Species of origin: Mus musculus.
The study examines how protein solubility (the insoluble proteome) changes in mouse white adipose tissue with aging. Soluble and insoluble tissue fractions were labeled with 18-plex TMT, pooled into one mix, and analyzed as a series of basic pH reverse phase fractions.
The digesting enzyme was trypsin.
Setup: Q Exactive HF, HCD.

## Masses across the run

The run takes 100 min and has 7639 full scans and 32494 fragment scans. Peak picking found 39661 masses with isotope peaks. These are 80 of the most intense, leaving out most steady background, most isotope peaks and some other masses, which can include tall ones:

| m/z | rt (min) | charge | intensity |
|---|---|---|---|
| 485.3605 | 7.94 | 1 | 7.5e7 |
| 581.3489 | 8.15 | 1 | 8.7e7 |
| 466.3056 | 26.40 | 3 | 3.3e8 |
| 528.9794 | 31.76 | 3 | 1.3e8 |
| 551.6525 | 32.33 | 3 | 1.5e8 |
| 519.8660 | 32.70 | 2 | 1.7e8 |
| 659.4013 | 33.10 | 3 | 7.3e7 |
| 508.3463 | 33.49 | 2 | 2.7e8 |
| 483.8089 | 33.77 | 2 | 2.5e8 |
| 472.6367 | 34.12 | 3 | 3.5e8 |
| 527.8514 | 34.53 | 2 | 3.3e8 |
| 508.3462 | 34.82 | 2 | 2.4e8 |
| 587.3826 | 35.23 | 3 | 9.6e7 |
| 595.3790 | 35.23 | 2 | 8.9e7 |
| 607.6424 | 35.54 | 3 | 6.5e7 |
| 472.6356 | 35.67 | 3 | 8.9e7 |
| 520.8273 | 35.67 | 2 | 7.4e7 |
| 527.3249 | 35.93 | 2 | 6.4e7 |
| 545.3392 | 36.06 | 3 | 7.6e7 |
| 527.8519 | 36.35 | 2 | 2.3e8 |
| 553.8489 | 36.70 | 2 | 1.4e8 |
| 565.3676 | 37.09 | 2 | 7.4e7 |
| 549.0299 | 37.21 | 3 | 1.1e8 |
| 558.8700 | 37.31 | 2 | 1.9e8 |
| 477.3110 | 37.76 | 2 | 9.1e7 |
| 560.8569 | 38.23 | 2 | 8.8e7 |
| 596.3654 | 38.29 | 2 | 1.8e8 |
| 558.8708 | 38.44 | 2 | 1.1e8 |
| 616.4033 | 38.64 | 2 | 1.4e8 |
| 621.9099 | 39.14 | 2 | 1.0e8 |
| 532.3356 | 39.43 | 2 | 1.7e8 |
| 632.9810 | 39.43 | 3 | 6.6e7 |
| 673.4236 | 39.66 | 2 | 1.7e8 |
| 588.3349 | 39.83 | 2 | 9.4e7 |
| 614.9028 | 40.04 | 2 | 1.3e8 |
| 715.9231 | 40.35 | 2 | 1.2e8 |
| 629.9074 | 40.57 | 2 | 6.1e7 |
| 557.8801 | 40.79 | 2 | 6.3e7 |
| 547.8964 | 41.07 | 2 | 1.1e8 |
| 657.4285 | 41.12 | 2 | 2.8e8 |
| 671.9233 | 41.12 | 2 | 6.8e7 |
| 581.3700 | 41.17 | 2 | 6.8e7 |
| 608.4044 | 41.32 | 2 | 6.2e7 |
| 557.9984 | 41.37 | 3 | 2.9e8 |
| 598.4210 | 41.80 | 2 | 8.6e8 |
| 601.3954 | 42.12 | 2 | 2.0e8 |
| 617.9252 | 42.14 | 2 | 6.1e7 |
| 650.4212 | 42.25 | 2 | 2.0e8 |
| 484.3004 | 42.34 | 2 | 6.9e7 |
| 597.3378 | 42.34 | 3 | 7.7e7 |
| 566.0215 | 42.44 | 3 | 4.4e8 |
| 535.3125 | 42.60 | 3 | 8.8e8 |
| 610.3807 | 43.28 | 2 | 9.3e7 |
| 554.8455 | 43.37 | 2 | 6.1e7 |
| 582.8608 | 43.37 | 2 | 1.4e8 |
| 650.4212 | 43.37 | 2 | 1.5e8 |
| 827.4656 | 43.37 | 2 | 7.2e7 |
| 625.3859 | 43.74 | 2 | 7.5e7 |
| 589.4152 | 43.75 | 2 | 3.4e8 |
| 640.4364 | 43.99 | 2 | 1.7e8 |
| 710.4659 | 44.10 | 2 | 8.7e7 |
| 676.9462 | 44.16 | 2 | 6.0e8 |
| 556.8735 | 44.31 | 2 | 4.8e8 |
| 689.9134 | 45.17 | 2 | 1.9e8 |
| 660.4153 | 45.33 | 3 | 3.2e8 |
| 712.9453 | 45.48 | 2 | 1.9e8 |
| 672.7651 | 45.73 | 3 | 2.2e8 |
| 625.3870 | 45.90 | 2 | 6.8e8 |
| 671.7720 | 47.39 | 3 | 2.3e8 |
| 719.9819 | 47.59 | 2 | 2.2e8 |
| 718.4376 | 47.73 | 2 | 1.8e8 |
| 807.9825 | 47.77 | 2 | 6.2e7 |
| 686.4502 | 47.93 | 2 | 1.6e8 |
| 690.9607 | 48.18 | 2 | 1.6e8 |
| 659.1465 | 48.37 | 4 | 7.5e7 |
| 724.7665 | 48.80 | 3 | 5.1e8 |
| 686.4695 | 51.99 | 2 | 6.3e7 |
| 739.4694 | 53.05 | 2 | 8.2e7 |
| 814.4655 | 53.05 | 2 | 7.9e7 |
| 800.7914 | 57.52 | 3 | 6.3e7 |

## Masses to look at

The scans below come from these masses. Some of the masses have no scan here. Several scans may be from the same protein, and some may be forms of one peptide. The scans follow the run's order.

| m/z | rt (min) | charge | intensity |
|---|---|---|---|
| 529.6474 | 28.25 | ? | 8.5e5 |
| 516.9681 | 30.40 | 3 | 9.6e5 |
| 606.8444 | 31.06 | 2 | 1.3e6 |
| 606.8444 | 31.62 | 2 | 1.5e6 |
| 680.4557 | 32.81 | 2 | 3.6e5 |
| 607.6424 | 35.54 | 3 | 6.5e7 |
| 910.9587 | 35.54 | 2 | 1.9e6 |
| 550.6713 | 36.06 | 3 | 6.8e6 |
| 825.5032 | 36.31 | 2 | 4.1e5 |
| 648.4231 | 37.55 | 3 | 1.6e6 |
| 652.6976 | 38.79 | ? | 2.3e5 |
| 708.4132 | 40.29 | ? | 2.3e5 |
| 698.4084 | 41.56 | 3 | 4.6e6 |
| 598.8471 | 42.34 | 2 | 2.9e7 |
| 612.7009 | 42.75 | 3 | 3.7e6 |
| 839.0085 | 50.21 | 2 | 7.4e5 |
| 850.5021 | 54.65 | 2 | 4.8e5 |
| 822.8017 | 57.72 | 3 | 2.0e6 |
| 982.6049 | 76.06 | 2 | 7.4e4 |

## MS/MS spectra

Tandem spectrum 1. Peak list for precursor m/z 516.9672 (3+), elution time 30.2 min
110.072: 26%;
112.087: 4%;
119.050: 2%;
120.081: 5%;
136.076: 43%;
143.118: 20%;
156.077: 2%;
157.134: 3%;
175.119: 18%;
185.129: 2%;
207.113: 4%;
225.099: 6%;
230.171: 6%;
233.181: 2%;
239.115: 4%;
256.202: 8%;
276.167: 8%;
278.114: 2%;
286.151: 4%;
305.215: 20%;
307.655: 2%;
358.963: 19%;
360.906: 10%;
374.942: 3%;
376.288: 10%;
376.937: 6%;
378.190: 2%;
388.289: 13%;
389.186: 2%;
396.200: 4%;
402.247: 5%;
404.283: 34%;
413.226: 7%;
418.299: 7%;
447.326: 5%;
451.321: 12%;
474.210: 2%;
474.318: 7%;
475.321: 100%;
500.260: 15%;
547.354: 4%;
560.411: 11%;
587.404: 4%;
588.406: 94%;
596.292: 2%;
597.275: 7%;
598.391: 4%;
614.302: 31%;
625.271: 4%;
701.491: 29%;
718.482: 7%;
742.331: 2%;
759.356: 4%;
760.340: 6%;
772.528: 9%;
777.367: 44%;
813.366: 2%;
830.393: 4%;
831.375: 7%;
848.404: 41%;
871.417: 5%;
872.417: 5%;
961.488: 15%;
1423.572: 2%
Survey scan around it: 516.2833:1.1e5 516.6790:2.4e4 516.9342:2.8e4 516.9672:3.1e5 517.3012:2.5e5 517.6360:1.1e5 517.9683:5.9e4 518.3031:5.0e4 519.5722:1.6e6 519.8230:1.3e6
Peak annotations: 175.119 (y1 +R), 276.167 (y2 +T), 413.226 (y3 +H), 500.260 (y4 +S), 614.302 (y5 +N), 307.655 (y5++), 777.367 (y6 +Y), 389.186 (y6++), 848.404 (y7 +A), 961.488 (y8 +L), 404.283 (b1 +(+304.21)-V), 475.321 (b2 +A), 588.406 (b3 +I), 701.491 (b4 +L), 772.528 (b5 +A), 396.200 (y3-NH3), 596.292 (y5-H2O), 597.275 (y5-NH3), 759.356 (y6-H2O), 760.340 (y6-NH3), 830.393 (y7-H2O), 831.375 (y7-NH3), 376.288 (a1), 447.326 (a2), 560.411 (a3), 157.134 (internal AI-CO), 185.129 (internal AI), 225.099 (internal SH), 239.115 (internal HT), 278.114 (internal YN), 110.072 (immonium H), 112.087 (immonium R-NH3), 136.076 (immonium Y), 305.215 (intact tag)
Top candidate: (+304.21)-VAILAYNSHTR
Confidence: very high, 99%
From: Collagen alpha-6(VI) chain (Col6a6, Q8C6K9)

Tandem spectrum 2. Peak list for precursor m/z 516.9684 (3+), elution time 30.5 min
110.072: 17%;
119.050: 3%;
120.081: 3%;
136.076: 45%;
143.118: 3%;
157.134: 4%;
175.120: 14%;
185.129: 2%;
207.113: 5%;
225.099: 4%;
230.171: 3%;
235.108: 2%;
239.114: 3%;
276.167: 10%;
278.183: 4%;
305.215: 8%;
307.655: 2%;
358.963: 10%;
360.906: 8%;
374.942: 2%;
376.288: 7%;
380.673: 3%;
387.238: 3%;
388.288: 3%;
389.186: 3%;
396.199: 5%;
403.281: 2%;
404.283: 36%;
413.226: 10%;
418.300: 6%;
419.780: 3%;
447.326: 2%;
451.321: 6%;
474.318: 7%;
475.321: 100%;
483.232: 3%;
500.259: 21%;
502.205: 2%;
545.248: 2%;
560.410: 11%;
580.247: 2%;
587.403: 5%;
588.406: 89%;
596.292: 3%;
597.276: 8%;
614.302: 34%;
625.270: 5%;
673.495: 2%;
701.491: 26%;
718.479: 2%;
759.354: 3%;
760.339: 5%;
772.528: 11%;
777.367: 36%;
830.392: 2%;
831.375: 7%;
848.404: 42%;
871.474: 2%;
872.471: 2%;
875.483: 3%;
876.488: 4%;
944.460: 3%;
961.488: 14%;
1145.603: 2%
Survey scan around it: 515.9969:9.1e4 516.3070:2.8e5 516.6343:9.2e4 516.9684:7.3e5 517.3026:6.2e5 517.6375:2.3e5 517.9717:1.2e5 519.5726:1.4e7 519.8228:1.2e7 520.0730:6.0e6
The same precursor as scan 1 and at about the same time. The peaks in common include scan 1's y3, y4, y5, y5++, y6, y6++, y7 and y8.
Peak annotations: 175.120 (y1 +R), 276.167 (y2 +T), 413.226 (y3 +H), 500.259 (y4 +S), 614.302 (y5 +N), 307.655 (y5++), 777.367 (y6 +Y), 389.186 (y6++), 848.404 (y7 +A), 961.488 (y8 +L), 1145.603 (y10 +AI), 404.283 (b1 +(+304.21)-V), 475.321 (b2 +A), 588.406 (b3 +I), 701.491 (b4 +L), 772.528 (b5 +A), 396.199 (y3-NH3), 483.232 (y4-NH3), 596.292 (y5-H2O), 597.276 (y5-NH3), 759.354 (y6-H2O), 760.339 (y6-NH3), 380.673 (y6-NH3++), 830.392 (y7-H2O), 831.375 (y7-NH3), 944.460 (y8-NH3), 376.288 (a1), 447.326 (a2), 560.410 (a3), 673.495 (a4), 157.134 (internal AI-CO), 185.129 (internal AI), 207.113 (internal AY-CO), 225.099 (internal SH), 235.108 (internal AY), 239.114 (internal HT), 502.205 (internal YNSH), 110.072 (immonium H), 136.076 (immonium Y), 305.215 (intact tag)
Top candidate: (+304.21)-VAILAYNSHTR
Confidence: very high, 99%
From: Collagen alpha-6(VI) chain (Col6a6, Q8C6K9)

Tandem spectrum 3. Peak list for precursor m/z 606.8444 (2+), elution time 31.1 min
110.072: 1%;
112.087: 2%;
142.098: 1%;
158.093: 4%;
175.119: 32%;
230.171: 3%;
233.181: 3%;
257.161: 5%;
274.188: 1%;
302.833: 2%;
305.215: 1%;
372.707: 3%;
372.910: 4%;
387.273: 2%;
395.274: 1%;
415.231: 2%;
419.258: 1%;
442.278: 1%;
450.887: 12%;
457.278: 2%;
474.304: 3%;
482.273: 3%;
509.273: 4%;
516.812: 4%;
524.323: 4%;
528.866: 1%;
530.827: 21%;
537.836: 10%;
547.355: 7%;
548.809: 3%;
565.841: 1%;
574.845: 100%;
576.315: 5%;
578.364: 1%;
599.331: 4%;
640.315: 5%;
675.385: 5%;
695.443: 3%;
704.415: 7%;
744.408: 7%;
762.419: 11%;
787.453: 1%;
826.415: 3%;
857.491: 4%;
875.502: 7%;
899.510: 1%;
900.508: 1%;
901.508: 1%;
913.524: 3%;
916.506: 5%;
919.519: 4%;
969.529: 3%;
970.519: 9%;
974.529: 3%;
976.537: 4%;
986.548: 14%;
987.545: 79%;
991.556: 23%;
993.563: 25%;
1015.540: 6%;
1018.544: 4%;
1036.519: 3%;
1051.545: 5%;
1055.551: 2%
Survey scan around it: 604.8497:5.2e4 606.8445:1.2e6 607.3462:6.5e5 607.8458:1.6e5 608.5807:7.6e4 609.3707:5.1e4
Peak annotations: 175.119 (y1 +R), 274.188 (y2 +V), 387.273 (y3 +L), 474.304 (y4 +S), 704.415 (y6 +MV), 509.273 (b2 +(+304.21)-GM(+15.99)), 640.315 (b3 +M), 826.415 (b5 +VS), 158.093 (y1-NH3), 257.161 (y2-NH3), 457.278 (y4-NH3), 787.453 (y7-CH4SO), 576.315 (b3-CH4SO), 675.385 (b4-CH4SO), 762.419 (b5-CH4SO), 875.502 (b6-CH4SO), 574.845 (p-CH4SO++), 112.087 (immonium R-NH3), 305.215 (intact tag)
Top candidate: (+304.21)-GM(+15.99)MVSLVR
Confidence: high, 90%
From: Collagen alpha-6(VI) chain (Col6a6, Q8C6K9)

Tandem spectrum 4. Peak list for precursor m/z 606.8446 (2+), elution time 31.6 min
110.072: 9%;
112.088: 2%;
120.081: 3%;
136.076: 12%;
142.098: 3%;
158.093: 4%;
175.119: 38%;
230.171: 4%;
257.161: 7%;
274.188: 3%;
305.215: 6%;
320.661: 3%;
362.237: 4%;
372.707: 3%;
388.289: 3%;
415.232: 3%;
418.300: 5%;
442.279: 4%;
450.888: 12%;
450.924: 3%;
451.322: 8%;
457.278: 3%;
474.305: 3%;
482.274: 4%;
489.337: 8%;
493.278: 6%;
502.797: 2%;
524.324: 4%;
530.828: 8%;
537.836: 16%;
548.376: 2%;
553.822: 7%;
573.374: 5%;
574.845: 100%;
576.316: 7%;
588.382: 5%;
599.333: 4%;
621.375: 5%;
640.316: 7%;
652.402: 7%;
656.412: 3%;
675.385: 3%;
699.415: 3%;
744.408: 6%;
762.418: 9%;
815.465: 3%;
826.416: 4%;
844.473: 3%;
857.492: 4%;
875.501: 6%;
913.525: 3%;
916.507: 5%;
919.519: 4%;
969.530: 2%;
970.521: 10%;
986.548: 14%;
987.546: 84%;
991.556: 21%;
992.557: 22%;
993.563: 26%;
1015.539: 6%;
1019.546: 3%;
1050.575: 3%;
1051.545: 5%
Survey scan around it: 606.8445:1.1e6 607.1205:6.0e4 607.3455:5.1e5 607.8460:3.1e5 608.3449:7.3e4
Same precursor as scan 3. A modification may sit on another residue here, which would move the fragments between the two sites. Shared peaks include that scan's b3, b5, y1, y2 and y4.
Peak annotations: 175.119 (y1 +R), 274.188 (y2 +V), 474.305 (y4 +SL), 573.374 (y5 +V), 362.237 (b1 +(+304.21)-G), 493.278 (b2 +M), 640.316 (b3 +M(+15.99)), 826.416 (b5 +VS), 158.093 (y1-NH3), 257.161 (y2-NH3), 457.278 (y4-NH3), 656.412 (y6-CH4SO), 576.316 (b3-CH4SO), 675.385 (b4-CH4SO), 762.418 (b5-CH4SO), 875.501 (b6-CH4SO), 574.845 (p-CH4SO++), 112.088 (immonium R-NH3), 305.215 (intact tag)
Top candidate: (+304.21)-GMM(+15.99)VSLVR
Confidence: high, 90%
From: Collagen alpha-6(VI) chain (Col6a6, Q8C6K9)

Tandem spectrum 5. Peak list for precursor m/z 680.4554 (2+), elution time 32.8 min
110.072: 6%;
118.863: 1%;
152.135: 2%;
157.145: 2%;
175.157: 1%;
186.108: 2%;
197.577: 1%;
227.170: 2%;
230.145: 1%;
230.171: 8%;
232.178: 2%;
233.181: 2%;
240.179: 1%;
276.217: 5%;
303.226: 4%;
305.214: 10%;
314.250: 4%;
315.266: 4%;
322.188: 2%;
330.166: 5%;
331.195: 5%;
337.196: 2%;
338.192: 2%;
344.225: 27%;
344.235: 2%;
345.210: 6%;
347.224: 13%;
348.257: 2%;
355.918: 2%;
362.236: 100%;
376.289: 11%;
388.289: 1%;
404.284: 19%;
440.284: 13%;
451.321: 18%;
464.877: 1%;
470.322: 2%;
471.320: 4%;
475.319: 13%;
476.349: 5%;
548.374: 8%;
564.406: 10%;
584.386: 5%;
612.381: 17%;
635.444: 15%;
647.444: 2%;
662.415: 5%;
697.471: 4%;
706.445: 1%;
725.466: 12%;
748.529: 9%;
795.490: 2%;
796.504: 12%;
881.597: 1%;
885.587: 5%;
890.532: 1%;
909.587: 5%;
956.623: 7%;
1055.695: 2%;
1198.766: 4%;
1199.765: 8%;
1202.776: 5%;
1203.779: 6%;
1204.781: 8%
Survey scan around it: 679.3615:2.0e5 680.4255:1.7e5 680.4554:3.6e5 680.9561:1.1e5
Peak annotations: 451.321 (y1 +K(+304.21)), 564.406 (y2 +L), 635.444 (y3 +A), 748.529 (y4 +L), 885.587 (y5 +H), 956.623 (y6 +A), 404.284 (b1 +(+304.21)-V), 475.319 (b2 +A), 612.381 (b3 +H), 725.466 (b4 +L), 796.504 (b5 +A), 909.587 (b6 +L), 376.289 (a1), 584.386 (a3), 697.471 (a4), 881.597 (a6), 322.188 (internal AHL), 110.072 (immonium H), 305.214 (intact tag)
Top candidate: (+304.21)-VAHLALK(+304.21)
Confidence: very high, 99%
From: 26S proteasome non-ATPase regulatory subunit 4 (Psmd4, O35226)

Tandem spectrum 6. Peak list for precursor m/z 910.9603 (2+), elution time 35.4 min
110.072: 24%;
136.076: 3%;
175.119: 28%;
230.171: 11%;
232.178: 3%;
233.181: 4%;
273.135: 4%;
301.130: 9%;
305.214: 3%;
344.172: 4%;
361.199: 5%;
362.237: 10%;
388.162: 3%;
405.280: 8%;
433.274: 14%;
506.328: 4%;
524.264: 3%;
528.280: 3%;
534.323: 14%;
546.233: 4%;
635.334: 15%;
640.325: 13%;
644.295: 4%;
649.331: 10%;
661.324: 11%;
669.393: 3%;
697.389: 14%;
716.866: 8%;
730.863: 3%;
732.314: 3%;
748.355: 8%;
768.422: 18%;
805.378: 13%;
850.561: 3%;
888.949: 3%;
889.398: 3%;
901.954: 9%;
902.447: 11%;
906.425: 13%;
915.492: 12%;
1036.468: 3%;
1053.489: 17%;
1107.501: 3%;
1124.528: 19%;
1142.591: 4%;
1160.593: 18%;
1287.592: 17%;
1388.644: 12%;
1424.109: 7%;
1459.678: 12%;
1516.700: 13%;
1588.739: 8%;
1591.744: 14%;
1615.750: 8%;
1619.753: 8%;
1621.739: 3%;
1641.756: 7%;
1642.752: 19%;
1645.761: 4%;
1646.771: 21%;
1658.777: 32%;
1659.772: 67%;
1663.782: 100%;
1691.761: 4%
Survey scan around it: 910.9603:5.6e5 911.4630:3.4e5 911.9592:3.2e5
Peak annotations: 175.119 (y1 +R), 361.199 (y2 +W), 524.264 (y3 +Y), 661.324 (y4 +H), 748.355 (y5 +S), 805.378 (y6 +G), 906.425 (y7 +T), 1053.489 (y8 +F), 1124.528 (y9 +A), 1287.592 (y10 +Y), 644.295 (y10++), 1388.644 (y11 +T), 1459.678 (y12 +A), 362.237 (b1 +(+304.21)-G), 433.274 (b2 +A), 534.323 (b3 +T), 697.389 (b4 +Y), 768.422 (b5 +A), 915.492 (b6 +F), 1160.593 (b9 +TGS), 649.331 (b10++ +H), 730.863 (b11++ +Y), 344.172 (y2-NH3), 889.398 (y7-NH3), 1036.468 (y8-NH3), 1107.501 (y9-NH3), 1142.591 (b9-H2O), 640.325 (b10-H2O++), 405.280 (a2), 506.328 (a3), 669.393 (a4), 901.954 (p-H2O++), 902.447 (p-NH3++), 273.135 (internal HY-CO), 301.130 (internal HY), 388.162 (internal SHY), 110.072 (immonium H), 136.076 (immonium Y), 305.214 (intact tag)
Top candidate: (+304.21)-GATYAFTGSHYWR
Confidence: very high, 99%
From: Hemopexin (Hpx, Q91X72)

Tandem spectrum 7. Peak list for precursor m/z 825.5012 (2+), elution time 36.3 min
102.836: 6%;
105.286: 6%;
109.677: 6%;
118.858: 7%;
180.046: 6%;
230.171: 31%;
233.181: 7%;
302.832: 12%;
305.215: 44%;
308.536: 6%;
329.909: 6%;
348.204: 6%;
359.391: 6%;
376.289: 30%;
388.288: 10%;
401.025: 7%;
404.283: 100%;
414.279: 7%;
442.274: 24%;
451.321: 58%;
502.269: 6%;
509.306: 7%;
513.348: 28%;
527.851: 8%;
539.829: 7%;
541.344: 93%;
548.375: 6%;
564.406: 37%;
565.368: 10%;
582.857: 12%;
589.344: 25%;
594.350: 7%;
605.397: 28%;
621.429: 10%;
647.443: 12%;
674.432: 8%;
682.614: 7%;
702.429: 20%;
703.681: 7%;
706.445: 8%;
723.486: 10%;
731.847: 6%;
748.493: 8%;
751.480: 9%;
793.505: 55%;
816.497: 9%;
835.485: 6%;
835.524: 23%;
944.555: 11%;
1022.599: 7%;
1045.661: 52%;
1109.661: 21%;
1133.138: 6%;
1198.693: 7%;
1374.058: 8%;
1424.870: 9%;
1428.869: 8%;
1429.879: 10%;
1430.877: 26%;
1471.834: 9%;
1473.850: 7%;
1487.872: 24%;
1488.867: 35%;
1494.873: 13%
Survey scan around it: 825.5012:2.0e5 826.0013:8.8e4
Peak annotations: 451.321 (y1 +K(+304.21)), 548.375 (y2 +P), 605.397 (y3 +G), 706.445 (y4 +T), 835.485 (y5 +E), 442.274 (b1 +(+304.21)-H), 589.344 (b2 +F), 702.429 (b3 +L), 944.555 (b5 +IE), 414.279 (a1), 674.432 (a3), 816.497 (p-H2O++), 305.215 (intact tag)
Top candidate: (+304.21)-HFLIETGPK(+304.21)
Confidence: very high, 99%
From: Tensin-2 (Tns2, Q8CGB6)

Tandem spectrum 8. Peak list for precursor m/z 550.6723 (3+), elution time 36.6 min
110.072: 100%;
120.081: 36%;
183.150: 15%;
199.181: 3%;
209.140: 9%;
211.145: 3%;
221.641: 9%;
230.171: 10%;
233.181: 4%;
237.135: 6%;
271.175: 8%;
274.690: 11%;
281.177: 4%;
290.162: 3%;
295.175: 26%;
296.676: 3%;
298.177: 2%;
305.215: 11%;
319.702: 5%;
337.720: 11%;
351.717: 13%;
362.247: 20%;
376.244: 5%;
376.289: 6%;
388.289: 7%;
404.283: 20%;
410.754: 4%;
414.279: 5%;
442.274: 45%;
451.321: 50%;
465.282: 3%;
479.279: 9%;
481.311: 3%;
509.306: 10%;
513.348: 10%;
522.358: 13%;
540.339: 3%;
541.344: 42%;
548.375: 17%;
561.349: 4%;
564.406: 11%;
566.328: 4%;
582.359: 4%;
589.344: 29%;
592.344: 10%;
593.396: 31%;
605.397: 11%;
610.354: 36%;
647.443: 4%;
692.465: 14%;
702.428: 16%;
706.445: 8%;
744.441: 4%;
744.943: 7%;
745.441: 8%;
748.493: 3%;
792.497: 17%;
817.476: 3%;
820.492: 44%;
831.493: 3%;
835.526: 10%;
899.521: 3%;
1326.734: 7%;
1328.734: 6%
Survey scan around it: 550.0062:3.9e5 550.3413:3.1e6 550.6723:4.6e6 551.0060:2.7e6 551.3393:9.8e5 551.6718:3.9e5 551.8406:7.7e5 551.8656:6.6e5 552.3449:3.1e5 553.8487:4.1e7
Same neutral mass as scan 7, at another charge and at about the same time. Shared peaks include scan 7's b1, b2, b3, y1, y2, y3 and y4.
Peak annotations: 451.321 (y1 +K(+304.21)), 548.375 (y2 +P), 274.690 (y2++), 605.397 (y3 +G), 706.445 (y4 +T), 442.274 (b1 +(+304.21)-H), 221.641 (b1++), 589.344 (b2 +F), 295.175 (b2++), 702.428 (b3 +L), 351.717 (b3++), 817.476 (y5-H2O), 414.279 (a1), 561.349 (a2), 110.072 (immonium H), 120.081 (immonium F), 305.215 (intact tag)
Top candidate: (+304.21)-HFLIETGPK(+304.21)
Confidence: very high, 99%
From: Tensin-2 (Tns2, Q8CGB6)
Likely interfering peptide: (+304.21)-GFTPLHVAAK(+304.21) [z=3] - 509.306 (b2), 522.358 (y2), 593.396 (y3), 610.354 (b3), 692.465 (y4), 820.492 (b5)

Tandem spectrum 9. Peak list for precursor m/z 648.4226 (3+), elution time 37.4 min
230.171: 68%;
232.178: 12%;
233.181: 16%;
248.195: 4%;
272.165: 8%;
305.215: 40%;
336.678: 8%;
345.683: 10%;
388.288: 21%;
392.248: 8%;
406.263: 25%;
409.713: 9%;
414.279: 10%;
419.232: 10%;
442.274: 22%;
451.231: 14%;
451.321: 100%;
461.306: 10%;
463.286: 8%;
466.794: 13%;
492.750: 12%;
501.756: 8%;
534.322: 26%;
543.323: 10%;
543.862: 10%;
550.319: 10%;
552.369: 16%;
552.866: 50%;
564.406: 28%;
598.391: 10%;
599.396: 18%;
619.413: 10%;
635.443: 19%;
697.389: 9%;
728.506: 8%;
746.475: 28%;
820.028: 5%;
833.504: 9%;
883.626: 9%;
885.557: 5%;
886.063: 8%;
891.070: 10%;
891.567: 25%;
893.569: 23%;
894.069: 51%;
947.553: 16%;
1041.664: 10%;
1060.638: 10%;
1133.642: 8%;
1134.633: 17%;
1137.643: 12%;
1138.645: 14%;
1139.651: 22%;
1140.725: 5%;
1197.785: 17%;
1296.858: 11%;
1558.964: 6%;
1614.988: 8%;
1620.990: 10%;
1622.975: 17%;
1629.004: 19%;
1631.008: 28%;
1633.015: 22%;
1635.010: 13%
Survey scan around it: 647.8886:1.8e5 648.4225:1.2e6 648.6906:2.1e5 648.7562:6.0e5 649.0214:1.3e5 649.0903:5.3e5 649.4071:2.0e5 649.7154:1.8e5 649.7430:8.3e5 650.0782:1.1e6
Peak annotations: 451.321 (y1 +K(+304.21)), 883.626 (y2 +K(+304.21)), 1197.785 (y5 +SNL), 599.396 (y5++), 1296.858 (y6 +V), 406.263 (b1 +(+304.21)-T), 534.322 (b2 +Q), 746.475 (b4 +LV), 833.504 (b5 +S), 947.553 (b6 +N), 1060.638 (b7 +L), 619.413 (a3), 305.215 (intact tag)
Top candidate: (+304.21)-TQLVSNLK(+304.21)K(+304.21)
Confidence: very high, 99%
From: Aspartate aminotransferase, mitochondrial (Got2, P05202)

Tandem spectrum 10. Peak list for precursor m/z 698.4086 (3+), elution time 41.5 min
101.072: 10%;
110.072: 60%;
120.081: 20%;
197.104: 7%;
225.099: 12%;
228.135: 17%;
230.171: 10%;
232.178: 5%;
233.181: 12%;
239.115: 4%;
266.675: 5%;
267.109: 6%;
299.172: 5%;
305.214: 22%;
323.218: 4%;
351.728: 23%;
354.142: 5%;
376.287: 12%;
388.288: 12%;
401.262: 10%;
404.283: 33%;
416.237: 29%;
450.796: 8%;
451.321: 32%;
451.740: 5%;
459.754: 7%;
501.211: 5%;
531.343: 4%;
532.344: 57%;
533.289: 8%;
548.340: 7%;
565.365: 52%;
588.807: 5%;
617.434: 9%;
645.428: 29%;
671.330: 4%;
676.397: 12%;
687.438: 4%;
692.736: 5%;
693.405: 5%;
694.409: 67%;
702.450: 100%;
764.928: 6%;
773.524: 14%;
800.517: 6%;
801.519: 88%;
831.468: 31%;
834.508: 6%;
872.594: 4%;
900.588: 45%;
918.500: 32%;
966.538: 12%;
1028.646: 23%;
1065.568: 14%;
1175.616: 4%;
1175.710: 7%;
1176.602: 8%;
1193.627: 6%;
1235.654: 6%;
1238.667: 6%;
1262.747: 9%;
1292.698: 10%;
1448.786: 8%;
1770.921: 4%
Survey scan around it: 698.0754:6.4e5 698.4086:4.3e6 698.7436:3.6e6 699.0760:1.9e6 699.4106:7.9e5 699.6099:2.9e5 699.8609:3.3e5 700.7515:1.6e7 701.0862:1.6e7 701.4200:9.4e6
Peak annotations: 451.321 (y1 +K(+304.21)), 565.365 (y2 +N), 694.409 (y3 +E), 831.468 (y4 +H), 416.237 (y4++), 918.500 (y5 +S), 459.754 (y5++), 1065.568 (y6 +F), 533.289 (y6++), 1193.627 (y7 +Q), 1292.698 (y8 +V), 1448.786 (y10 +GV), 404.283 (b1 +(+304.21)-V), 532.344 (b2 +Q), 645.428 (b3 +I), 702.450 (b4 +G), 801.519 (b5 +V), 900.588 (b6 +V), 1028.646 (b7 +Q), 1175.710 (b8 +F), 1262.747 (b9 +S), 764.928 (b11++ +HE), 548.340 (y2-NH3), 676.397 (y3-H2O), 1175.616 (y7-H2O), 1176.602 (y7-NH3), 588.807 (y7-NH3++), 376.287 (a1), 617.434 (a3), 773.524 (a5), 872.594 (a6), 692.736 (p-NH3+++), 197.104 (internal SH-CO), 225.099 (internal SH), 228.135 (internal VQ), 239.115 (internal HE-CO), 267.109 (internal HE), 299.172 (internal QIG), 354.142 (internal SHE), 501.211 (internal FSHE), 101.072 (immonium Q), 110.072 (immonium H), 120.081 (immonium F), 305.214 (intact tag)
Top candidate: (+304.21)-VQIGVVQFSHENK(+304.21)
Confidence: very high, 99%
From: Collagen alpha-6(VI) chain (Col6a6, Q8C6K9)

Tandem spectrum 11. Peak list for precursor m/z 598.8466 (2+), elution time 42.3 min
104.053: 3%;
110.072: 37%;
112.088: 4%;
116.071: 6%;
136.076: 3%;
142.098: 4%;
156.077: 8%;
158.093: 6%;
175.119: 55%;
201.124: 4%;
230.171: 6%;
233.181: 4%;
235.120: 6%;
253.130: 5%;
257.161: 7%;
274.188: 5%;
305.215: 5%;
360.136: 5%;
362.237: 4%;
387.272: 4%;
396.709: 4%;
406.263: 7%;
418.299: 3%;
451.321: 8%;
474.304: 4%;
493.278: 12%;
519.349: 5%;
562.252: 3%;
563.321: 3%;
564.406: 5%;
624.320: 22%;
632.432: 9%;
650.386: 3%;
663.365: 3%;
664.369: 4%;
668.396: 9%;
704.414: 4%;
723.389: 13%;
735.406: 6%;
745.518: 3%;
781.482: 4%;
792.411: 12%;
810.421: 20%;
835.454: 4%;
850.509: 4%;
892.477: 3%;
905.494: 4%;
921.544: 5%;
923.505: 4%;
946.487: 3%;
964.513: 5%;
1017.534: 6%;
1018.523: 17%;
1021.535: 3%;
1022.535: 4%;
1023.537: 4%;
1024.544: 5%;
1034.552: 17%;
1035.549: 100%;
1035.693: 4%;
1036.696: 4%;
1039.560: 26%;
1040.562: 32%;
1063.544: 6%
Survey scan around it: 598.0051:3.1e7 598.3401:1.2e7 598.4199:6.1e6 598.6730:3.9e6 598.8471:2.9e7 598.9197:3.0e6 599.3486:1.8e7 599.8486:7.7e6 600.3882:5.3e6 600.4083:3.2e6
Against scan 3, the neutral mass is about 16.00 Da lighter. Shared peaks include scan 3's y1, y2, y3, y4 and y6. Moved by the same mass: that scan's b2 to 493.278, b3 to 624.320, b5 to 810.421.
Peak annotations: 175.119 (y1 +R), 274.188 (y2 +V), 387.272 (y3 +L), 474.304 (y4 +S), 704.414 (y6 +MV), 835.454 (y7 +M), 362.237 (b1 +(+304.21)-G), 493.278 (b2 +M), 624.320 (b3 +M), 723.389 (b4 +V), 810.421 (b5 +S), 923.505 (b6 +L), 158.093 (y1-NH3), 257.161 (y2-NH3), 792.411 (b5-H2O), 905.494 (b6-H2O), 104.053 (immonium M), 112.088 (immonium R-NH3), 305.215 (intact tag)
Top candidate: (+304.21)-GMMVSLVR
Confidence: very high, 99%
From: Collagen alpha-6(VI) chain (Col6a6, Q8C6K9)

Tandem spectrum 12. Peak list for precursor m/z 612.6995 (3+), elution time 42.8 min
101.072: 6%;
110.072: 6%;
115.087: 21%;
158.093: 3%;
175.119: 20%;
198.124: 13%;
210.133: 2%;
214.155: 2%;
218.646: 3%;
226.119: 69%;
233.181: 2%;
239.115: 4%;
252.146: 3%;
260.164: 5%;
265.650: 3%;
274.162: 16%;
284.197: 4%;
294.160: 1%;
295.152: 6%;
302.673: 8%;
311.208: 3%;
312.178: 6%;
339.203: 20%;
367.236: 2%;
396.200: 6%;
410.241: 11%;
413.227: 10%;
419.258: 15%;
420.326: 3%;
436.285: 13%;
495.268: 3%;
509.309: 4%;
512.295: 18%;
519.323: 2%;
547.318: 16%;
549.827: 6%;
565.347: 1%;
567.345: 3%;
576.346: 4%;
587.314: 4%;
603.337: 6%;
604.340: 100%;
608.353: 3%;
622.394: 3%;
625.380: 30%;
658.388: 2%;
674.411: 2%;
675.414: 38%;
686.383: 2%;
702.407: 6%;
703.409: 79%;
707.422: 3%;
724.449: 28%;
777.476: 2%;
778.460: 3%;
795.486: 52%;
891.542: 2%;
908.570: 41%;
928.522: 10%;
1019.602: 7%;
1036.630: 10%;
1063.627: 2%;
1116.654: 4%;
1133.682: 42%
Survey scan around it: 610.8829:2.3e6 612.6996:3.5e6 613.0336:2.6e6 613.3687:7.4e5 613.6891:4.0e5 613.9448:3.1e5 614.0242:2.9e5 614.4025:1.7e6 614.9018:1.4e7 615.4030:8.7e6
Peak annotations: 175.119 (y1 +R), 312.178 (y2 +H), 413.227 (y3 +T), 512.295 (y4 +V), 625.380 (y5 +L), 724.449 (y6 +V), 795.486 (y7 +A), 908.570 (y8 +I), 1036.630 (y9 +Q), 1133.682 (y10 +P), 567.345 (y10++), 419.258 (b1 +(+304.21)-N), 547.318 (b2 +Q), 604.340 (b3 +G), 703.409 (b4 +V), 928.522 (b6 +PQ), 158.093 (y1-NH3), 295.152 (y2-NH3), 396.200 (y3-NH3), 495.268 (y4-NH3), 608.353 (y5-NH3), 707.422 (y6-NH3), 777.476 (y7-H2O), 778.460 (y7-NH3), 891.542 (y8-NH3), 1019.602 (y9-NH3), 1116.654 (y10-NH3), 587.314 (b3-NH3), 686.383 (b4-NH3), 519.323 (a2), 576.346 (a3), 675.414 (a4), 198.124 (internal PQ-CO), 226.119 (internal PQ), 239.115 (internal TH), 284.197 (internal IAV), 339.203 (internal PQI), 410.241 (internal PQIA), 509.309 (internal PQIAV), 622.394 (internal PQIAVL), 101.072 (immonium Q), 110.072 (immonium H)
Top candidate: (+304.21)-NQGVPQIAVLVTHR
Confidence: very high, 99%
From: Collagen alpha-6(VI) chain (Col6a6, Q8C6K9)

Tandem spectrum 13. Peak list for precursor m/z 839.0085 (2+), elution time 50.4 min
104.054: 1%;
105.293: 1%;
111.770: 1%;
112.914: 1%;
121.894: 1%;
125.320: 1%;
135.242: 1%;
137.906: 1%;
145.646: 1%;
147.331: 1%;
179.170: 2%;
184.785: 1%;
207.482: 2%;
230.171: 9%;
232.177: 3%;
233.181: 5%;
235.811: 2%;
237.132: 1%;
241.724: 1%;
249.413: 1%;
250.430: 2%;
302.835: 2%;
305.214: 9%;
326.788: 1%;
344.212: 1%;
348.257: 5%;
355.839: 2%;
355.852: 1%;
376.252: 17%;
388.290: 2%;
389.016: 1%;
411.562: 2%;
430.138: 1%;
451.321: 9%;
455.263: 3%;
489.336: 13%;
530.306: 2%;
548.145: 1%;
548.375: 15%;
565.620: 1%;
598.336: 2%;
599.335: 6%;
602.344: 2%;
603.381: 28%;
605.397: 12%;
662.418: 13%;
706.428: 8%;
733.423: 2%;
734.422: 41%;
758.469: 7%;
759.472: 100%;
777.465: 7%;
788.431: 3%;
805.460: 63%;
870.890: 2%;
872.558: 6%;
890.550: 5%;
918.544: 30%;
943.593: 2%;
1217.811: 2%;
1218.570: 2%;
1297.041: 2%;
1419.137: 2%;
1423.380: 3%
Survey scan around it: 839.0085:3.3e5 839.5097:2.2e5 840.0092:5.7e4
Peak annotations: 451.321 (y1 +K(+304.21)), 548.375 (y2 +P), 605.397 (y3 +G), 662.418 (y4 +G), 759.472 (y5 +P), 872.558 (y6 +I), 943.593 (y7 +A), 376.252 (b1 +(+304.21)-A), 489.336 (b2 +L), 603.381 (b3 +N), 734.422 (b4 +M), 805.460 (b5 +A), 918.544 (b6 +I), 788.431 (b5-NH3), 348.257 (a1), 706.428 (a4), 777.465 (a5), 890.550 (a6), 104.054 (immonium M), 305.214 (intact tag)
Top candidate: (+304.21)-ALNMAIPGGPK(+304.21)
Confidence: very high, 99%
From: Pre-mRNA-processing-splicing factor 8 (Prpf8, Q99PV0)

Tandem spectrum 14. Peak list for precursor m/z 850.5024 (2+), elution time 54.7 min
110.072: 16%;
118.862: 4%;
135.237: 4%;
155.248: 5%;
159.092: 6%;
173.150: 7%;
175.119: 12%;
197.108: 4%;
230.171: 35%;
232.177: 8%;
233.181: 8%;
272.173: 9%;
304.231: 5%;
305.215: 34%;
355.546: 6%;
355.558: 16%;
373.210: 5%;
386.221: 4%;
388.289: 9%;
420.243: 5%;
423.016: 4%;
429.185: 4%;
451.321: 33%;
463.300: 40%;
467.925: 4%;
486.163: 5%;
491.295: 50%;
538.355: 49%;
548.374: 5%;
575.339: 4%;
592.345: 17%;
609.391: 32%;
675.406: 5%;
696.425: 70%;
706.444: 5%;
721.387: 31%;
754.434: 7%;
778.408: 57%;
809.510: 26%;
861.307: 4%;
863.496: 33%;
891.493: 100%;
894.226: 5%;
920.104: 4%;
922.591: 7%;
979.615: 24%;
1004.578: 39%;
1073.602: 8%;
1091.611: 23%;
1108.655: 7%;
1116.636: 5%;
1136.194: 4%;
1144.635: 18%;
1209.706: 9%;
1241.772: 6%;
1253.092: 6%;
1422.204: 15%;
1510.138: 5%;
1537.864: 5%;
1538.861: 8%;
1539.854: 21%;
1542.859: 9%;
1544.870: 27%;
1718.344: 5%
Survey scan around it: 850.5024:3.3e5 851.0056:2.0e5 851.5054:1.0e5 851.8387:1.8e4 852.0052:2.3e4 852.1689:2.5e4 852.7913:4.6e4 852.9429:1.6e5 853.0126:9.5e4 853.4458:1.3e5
Peak annotations: 451.321 (y1 +K(+304.21)), 538.355 (y2 +S), 609.391 (y3 +A), 696.425 (y4 +S), 809.510 (y5 +I), 922.591 (y6 +L), 979.615 (y7 +G), 1108.655 (y8 +E), 1209.706 (y9 +T), 491.295 (b1 +(+304.21)-W), 592.345 (b2 +T), 721.387 (b3 +E), 778.408 (b4 +G), 891.493 (b5 +L), 1004.578 (b6 +I), 1091.611 (b7 +S), 1073.602 (b7-H2O), 1144.635 (b8-H2O), 463.300 (a1), 863.496 (a5), 159.092 (immonium W), 305.215 (intact tag)
Top candidate: (+304.21)-WTEGLISASK(+304.21)
Confidence: very high, 99%
From: Huntingtin-interacting protein 1 (Hip1, Q8VD75) (or a close relative)

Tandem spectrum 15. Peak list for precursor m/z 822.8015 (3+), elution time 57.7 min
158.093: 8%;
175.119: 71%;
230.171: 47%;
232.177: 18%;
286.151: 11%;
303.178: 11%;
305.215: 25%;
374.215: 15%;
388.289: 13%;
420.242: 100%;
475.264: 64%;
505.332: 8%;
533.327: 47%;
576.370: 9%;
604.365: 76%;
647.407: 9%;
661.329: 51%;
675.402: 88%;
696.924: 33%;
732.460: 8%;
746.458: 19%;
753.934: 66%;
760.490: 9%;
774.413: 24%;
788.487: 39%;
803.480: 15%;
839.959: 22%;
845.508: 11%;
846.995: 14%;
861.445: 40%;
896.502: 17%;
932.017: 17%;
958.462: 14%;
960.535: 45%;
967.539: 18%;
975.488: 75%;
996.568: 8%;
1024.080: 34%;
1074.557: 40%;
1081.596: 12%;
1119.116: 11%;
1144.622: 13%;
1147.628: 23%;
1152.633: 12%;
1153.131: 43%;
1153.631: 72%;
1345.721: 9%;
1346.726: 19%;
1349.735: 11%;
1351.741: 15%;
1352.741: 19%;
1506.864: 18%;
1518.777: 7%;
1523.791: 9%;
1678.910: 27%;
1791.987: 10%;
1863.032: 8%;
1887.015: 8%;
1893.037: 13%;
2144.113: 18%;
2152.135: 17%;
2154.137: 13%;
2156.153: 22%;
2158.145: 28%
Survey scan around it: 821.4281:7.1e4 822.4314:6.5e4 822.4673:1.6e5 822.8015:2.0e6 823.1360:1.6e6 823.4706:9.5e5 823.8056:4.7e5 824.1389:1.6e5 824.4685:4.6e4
Peak annotations: 175.119 (y1 +R), 303.178 (y2 +Q), 374.215 (y3 +A), 475.264 (y4 +T), 661.329 (y6 +GE), 774.413 (y7 +L), 861.445 (y8 +S), 975.488 (y9 +N), 1074.557 (y10 +V), 1506.864 (y11 +K(+304.21)), 753.934 (y11++), 1678.910 (y13 +GD), 839.959 (y13++), 1791.987 (y14 +L), 896.502 (y14++), 1863.032 (y15 +A), 932.017 (y15++), 967.539 (y16++ +A), 1024.080 (y17++ +L), 420.242 (b1 +(+304.21)-D), 533.327 (b2 +L), 604.365 (b3 +A), 675.402 (b4 +A), 788.487 (b5 +L), 845.508 (b6 +G), 960.535 (b7 +D), 696.924 (b8++ +K(+304.21)), 746.458 (b9++ +V), 803.480 (b10++ +N), 846.995 (b11++ +S), 996.568 (b14++ +LGE), 158.093 (y1-NH3), 286.151 (y2-NH3), 958.462 (y9-NH3), 505.332 (a2), 576.370 (a3), 647.407 (a4), 760.490 (a5), 305.215 (intact tag)
Top candidate: (+304.21)-DLAALGDK(+304.21)VNSLGETAQR
Confidence: very high, 99%
From: Spectrin alpha chain, non-erythrocytic 1 (Sptan1, P16546)

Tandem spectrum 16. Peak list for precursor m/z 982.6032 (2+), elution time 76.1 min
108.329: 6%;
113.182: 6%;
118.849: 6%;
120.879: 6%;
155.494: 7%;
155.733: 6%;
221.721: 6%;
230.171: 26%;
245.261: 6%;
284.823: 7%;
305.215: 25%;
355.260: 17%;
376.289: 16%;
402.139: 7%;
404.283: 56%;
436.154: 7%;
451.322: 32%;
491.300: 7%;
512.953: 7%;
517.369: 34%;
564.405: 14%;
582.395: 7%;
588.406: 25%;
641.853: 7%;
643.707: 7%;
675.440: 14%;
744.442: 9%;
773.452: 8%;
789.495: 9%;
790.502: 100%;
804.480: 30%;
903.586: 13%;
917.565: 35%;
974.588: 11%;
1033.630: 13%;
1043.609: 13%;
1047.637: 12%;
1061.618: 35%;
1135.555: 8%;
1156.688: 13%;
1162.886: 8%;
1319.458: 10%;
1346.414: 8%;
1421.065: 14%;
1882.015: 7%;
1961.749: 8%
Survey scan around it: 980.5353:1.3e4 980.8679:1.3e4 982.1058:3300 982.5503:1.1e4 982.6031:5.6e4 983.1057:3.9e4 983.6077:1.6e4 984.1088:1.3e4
Peak annotations: 451.322 (y1 +K(+304.21)), 564.405 (y2 +L), 790.502 (y4 +PE), 903.586 (y5 +L), 1047.637 (y7 +GS), 404.283 (b1 +(+304.21)-V), 517.369 (b2 +I), 588.406 (b3 +A), 675.440 (b4 +S), 804.480 (b5 +E), 917.565 (b6 +L), 974.588 (b7 +G), 1061.618 (b8 +S), 1043.609 (b8-H2O), 1156.688 (b9-H2O), 376.289 (a1), 1033.630 (a8), 305.215 (intact tag)
Top candidate: (+304.21)-VIASELGSLPELK(+304.21)
Confidence: very high, 99%
From: Leucine--tRNA ligase, cytoplasmic (Lars1, Q8BMJ2)

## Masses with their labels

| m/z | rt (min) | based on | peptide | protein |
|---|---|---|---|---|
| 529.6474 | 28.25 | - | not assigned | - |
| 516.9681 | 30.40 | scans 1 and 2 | (+304.21)-VAILAYNSHTR | Col6a6 |
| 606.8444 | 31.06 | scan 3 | (+304.21)-GM(+15.99)MVSLVR | Col6a6 |
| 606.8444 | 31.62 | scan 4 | (+304.21)-GMM(+15.99)VSLVR | Col6a6 |
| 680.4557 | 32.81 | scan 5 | (+304.21)-VAHLALK(+304.21) | Psmd4 |
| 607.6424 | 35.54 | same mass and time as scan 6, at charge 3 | (+304.21)-GATYAFTGSHYWR | Hpx |
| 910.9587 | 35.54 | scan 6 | (+304.21)-GATYAFTGSHYWR | Hpx |
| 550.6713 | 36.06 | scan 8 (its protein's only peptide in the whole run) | (+304.21)-HFLIETGPK(+304.21) | Tns2 (rests on one peptide) |
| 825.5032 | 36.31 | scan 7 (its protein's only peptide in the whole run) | (+304.21)-HFLIETGPK(+304.21) | Tns2 (rests on one peptide) |
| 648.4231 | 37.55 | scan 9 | (+304.21)-TQLVSNLK(+304.21)K(+304.21) | Got2 |
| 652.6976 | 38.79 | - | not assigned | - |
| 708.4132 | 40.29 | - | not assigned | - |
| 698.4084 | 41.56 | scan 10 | (+304.21)-VQIGVVQFSHENK(+304.21) | Col6a6 |
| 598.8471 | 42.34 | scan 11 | (+304.21)-GMMVSLVR | Col6a6 |
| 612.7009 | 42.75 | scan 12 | (+304.21)-NQGVPQIAVLVTHR | Col6a6 |
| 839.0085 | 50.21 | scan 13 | (+304.21)-ALNMAIPGGPK(+304.21) | Prpf8 |
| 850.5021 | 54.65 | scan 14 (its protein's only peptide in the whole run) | (+304.21)-WTEGLISASK(+304.21) | Hip1 (or a close relative) (rests on one peptide) |
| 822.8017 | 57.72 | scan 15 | (+304.21)-DLAALGDK(+304.21)VNSLGETAQR | Sptan1 |
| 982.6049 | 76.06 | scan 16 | (+304.21)-VIASELGSLPELK(+304.21) | Lars1 |

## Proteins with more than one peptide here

- Scans 1, 2, 3, 4, 10, 11 and 12: 4 peptides of Collagen alpha-6(VI) chain (Col6a6, Q8C6K9). These scans cover residues 328-341, 658-670, 1777-1784 and 1799-1809 of its 2265 residues.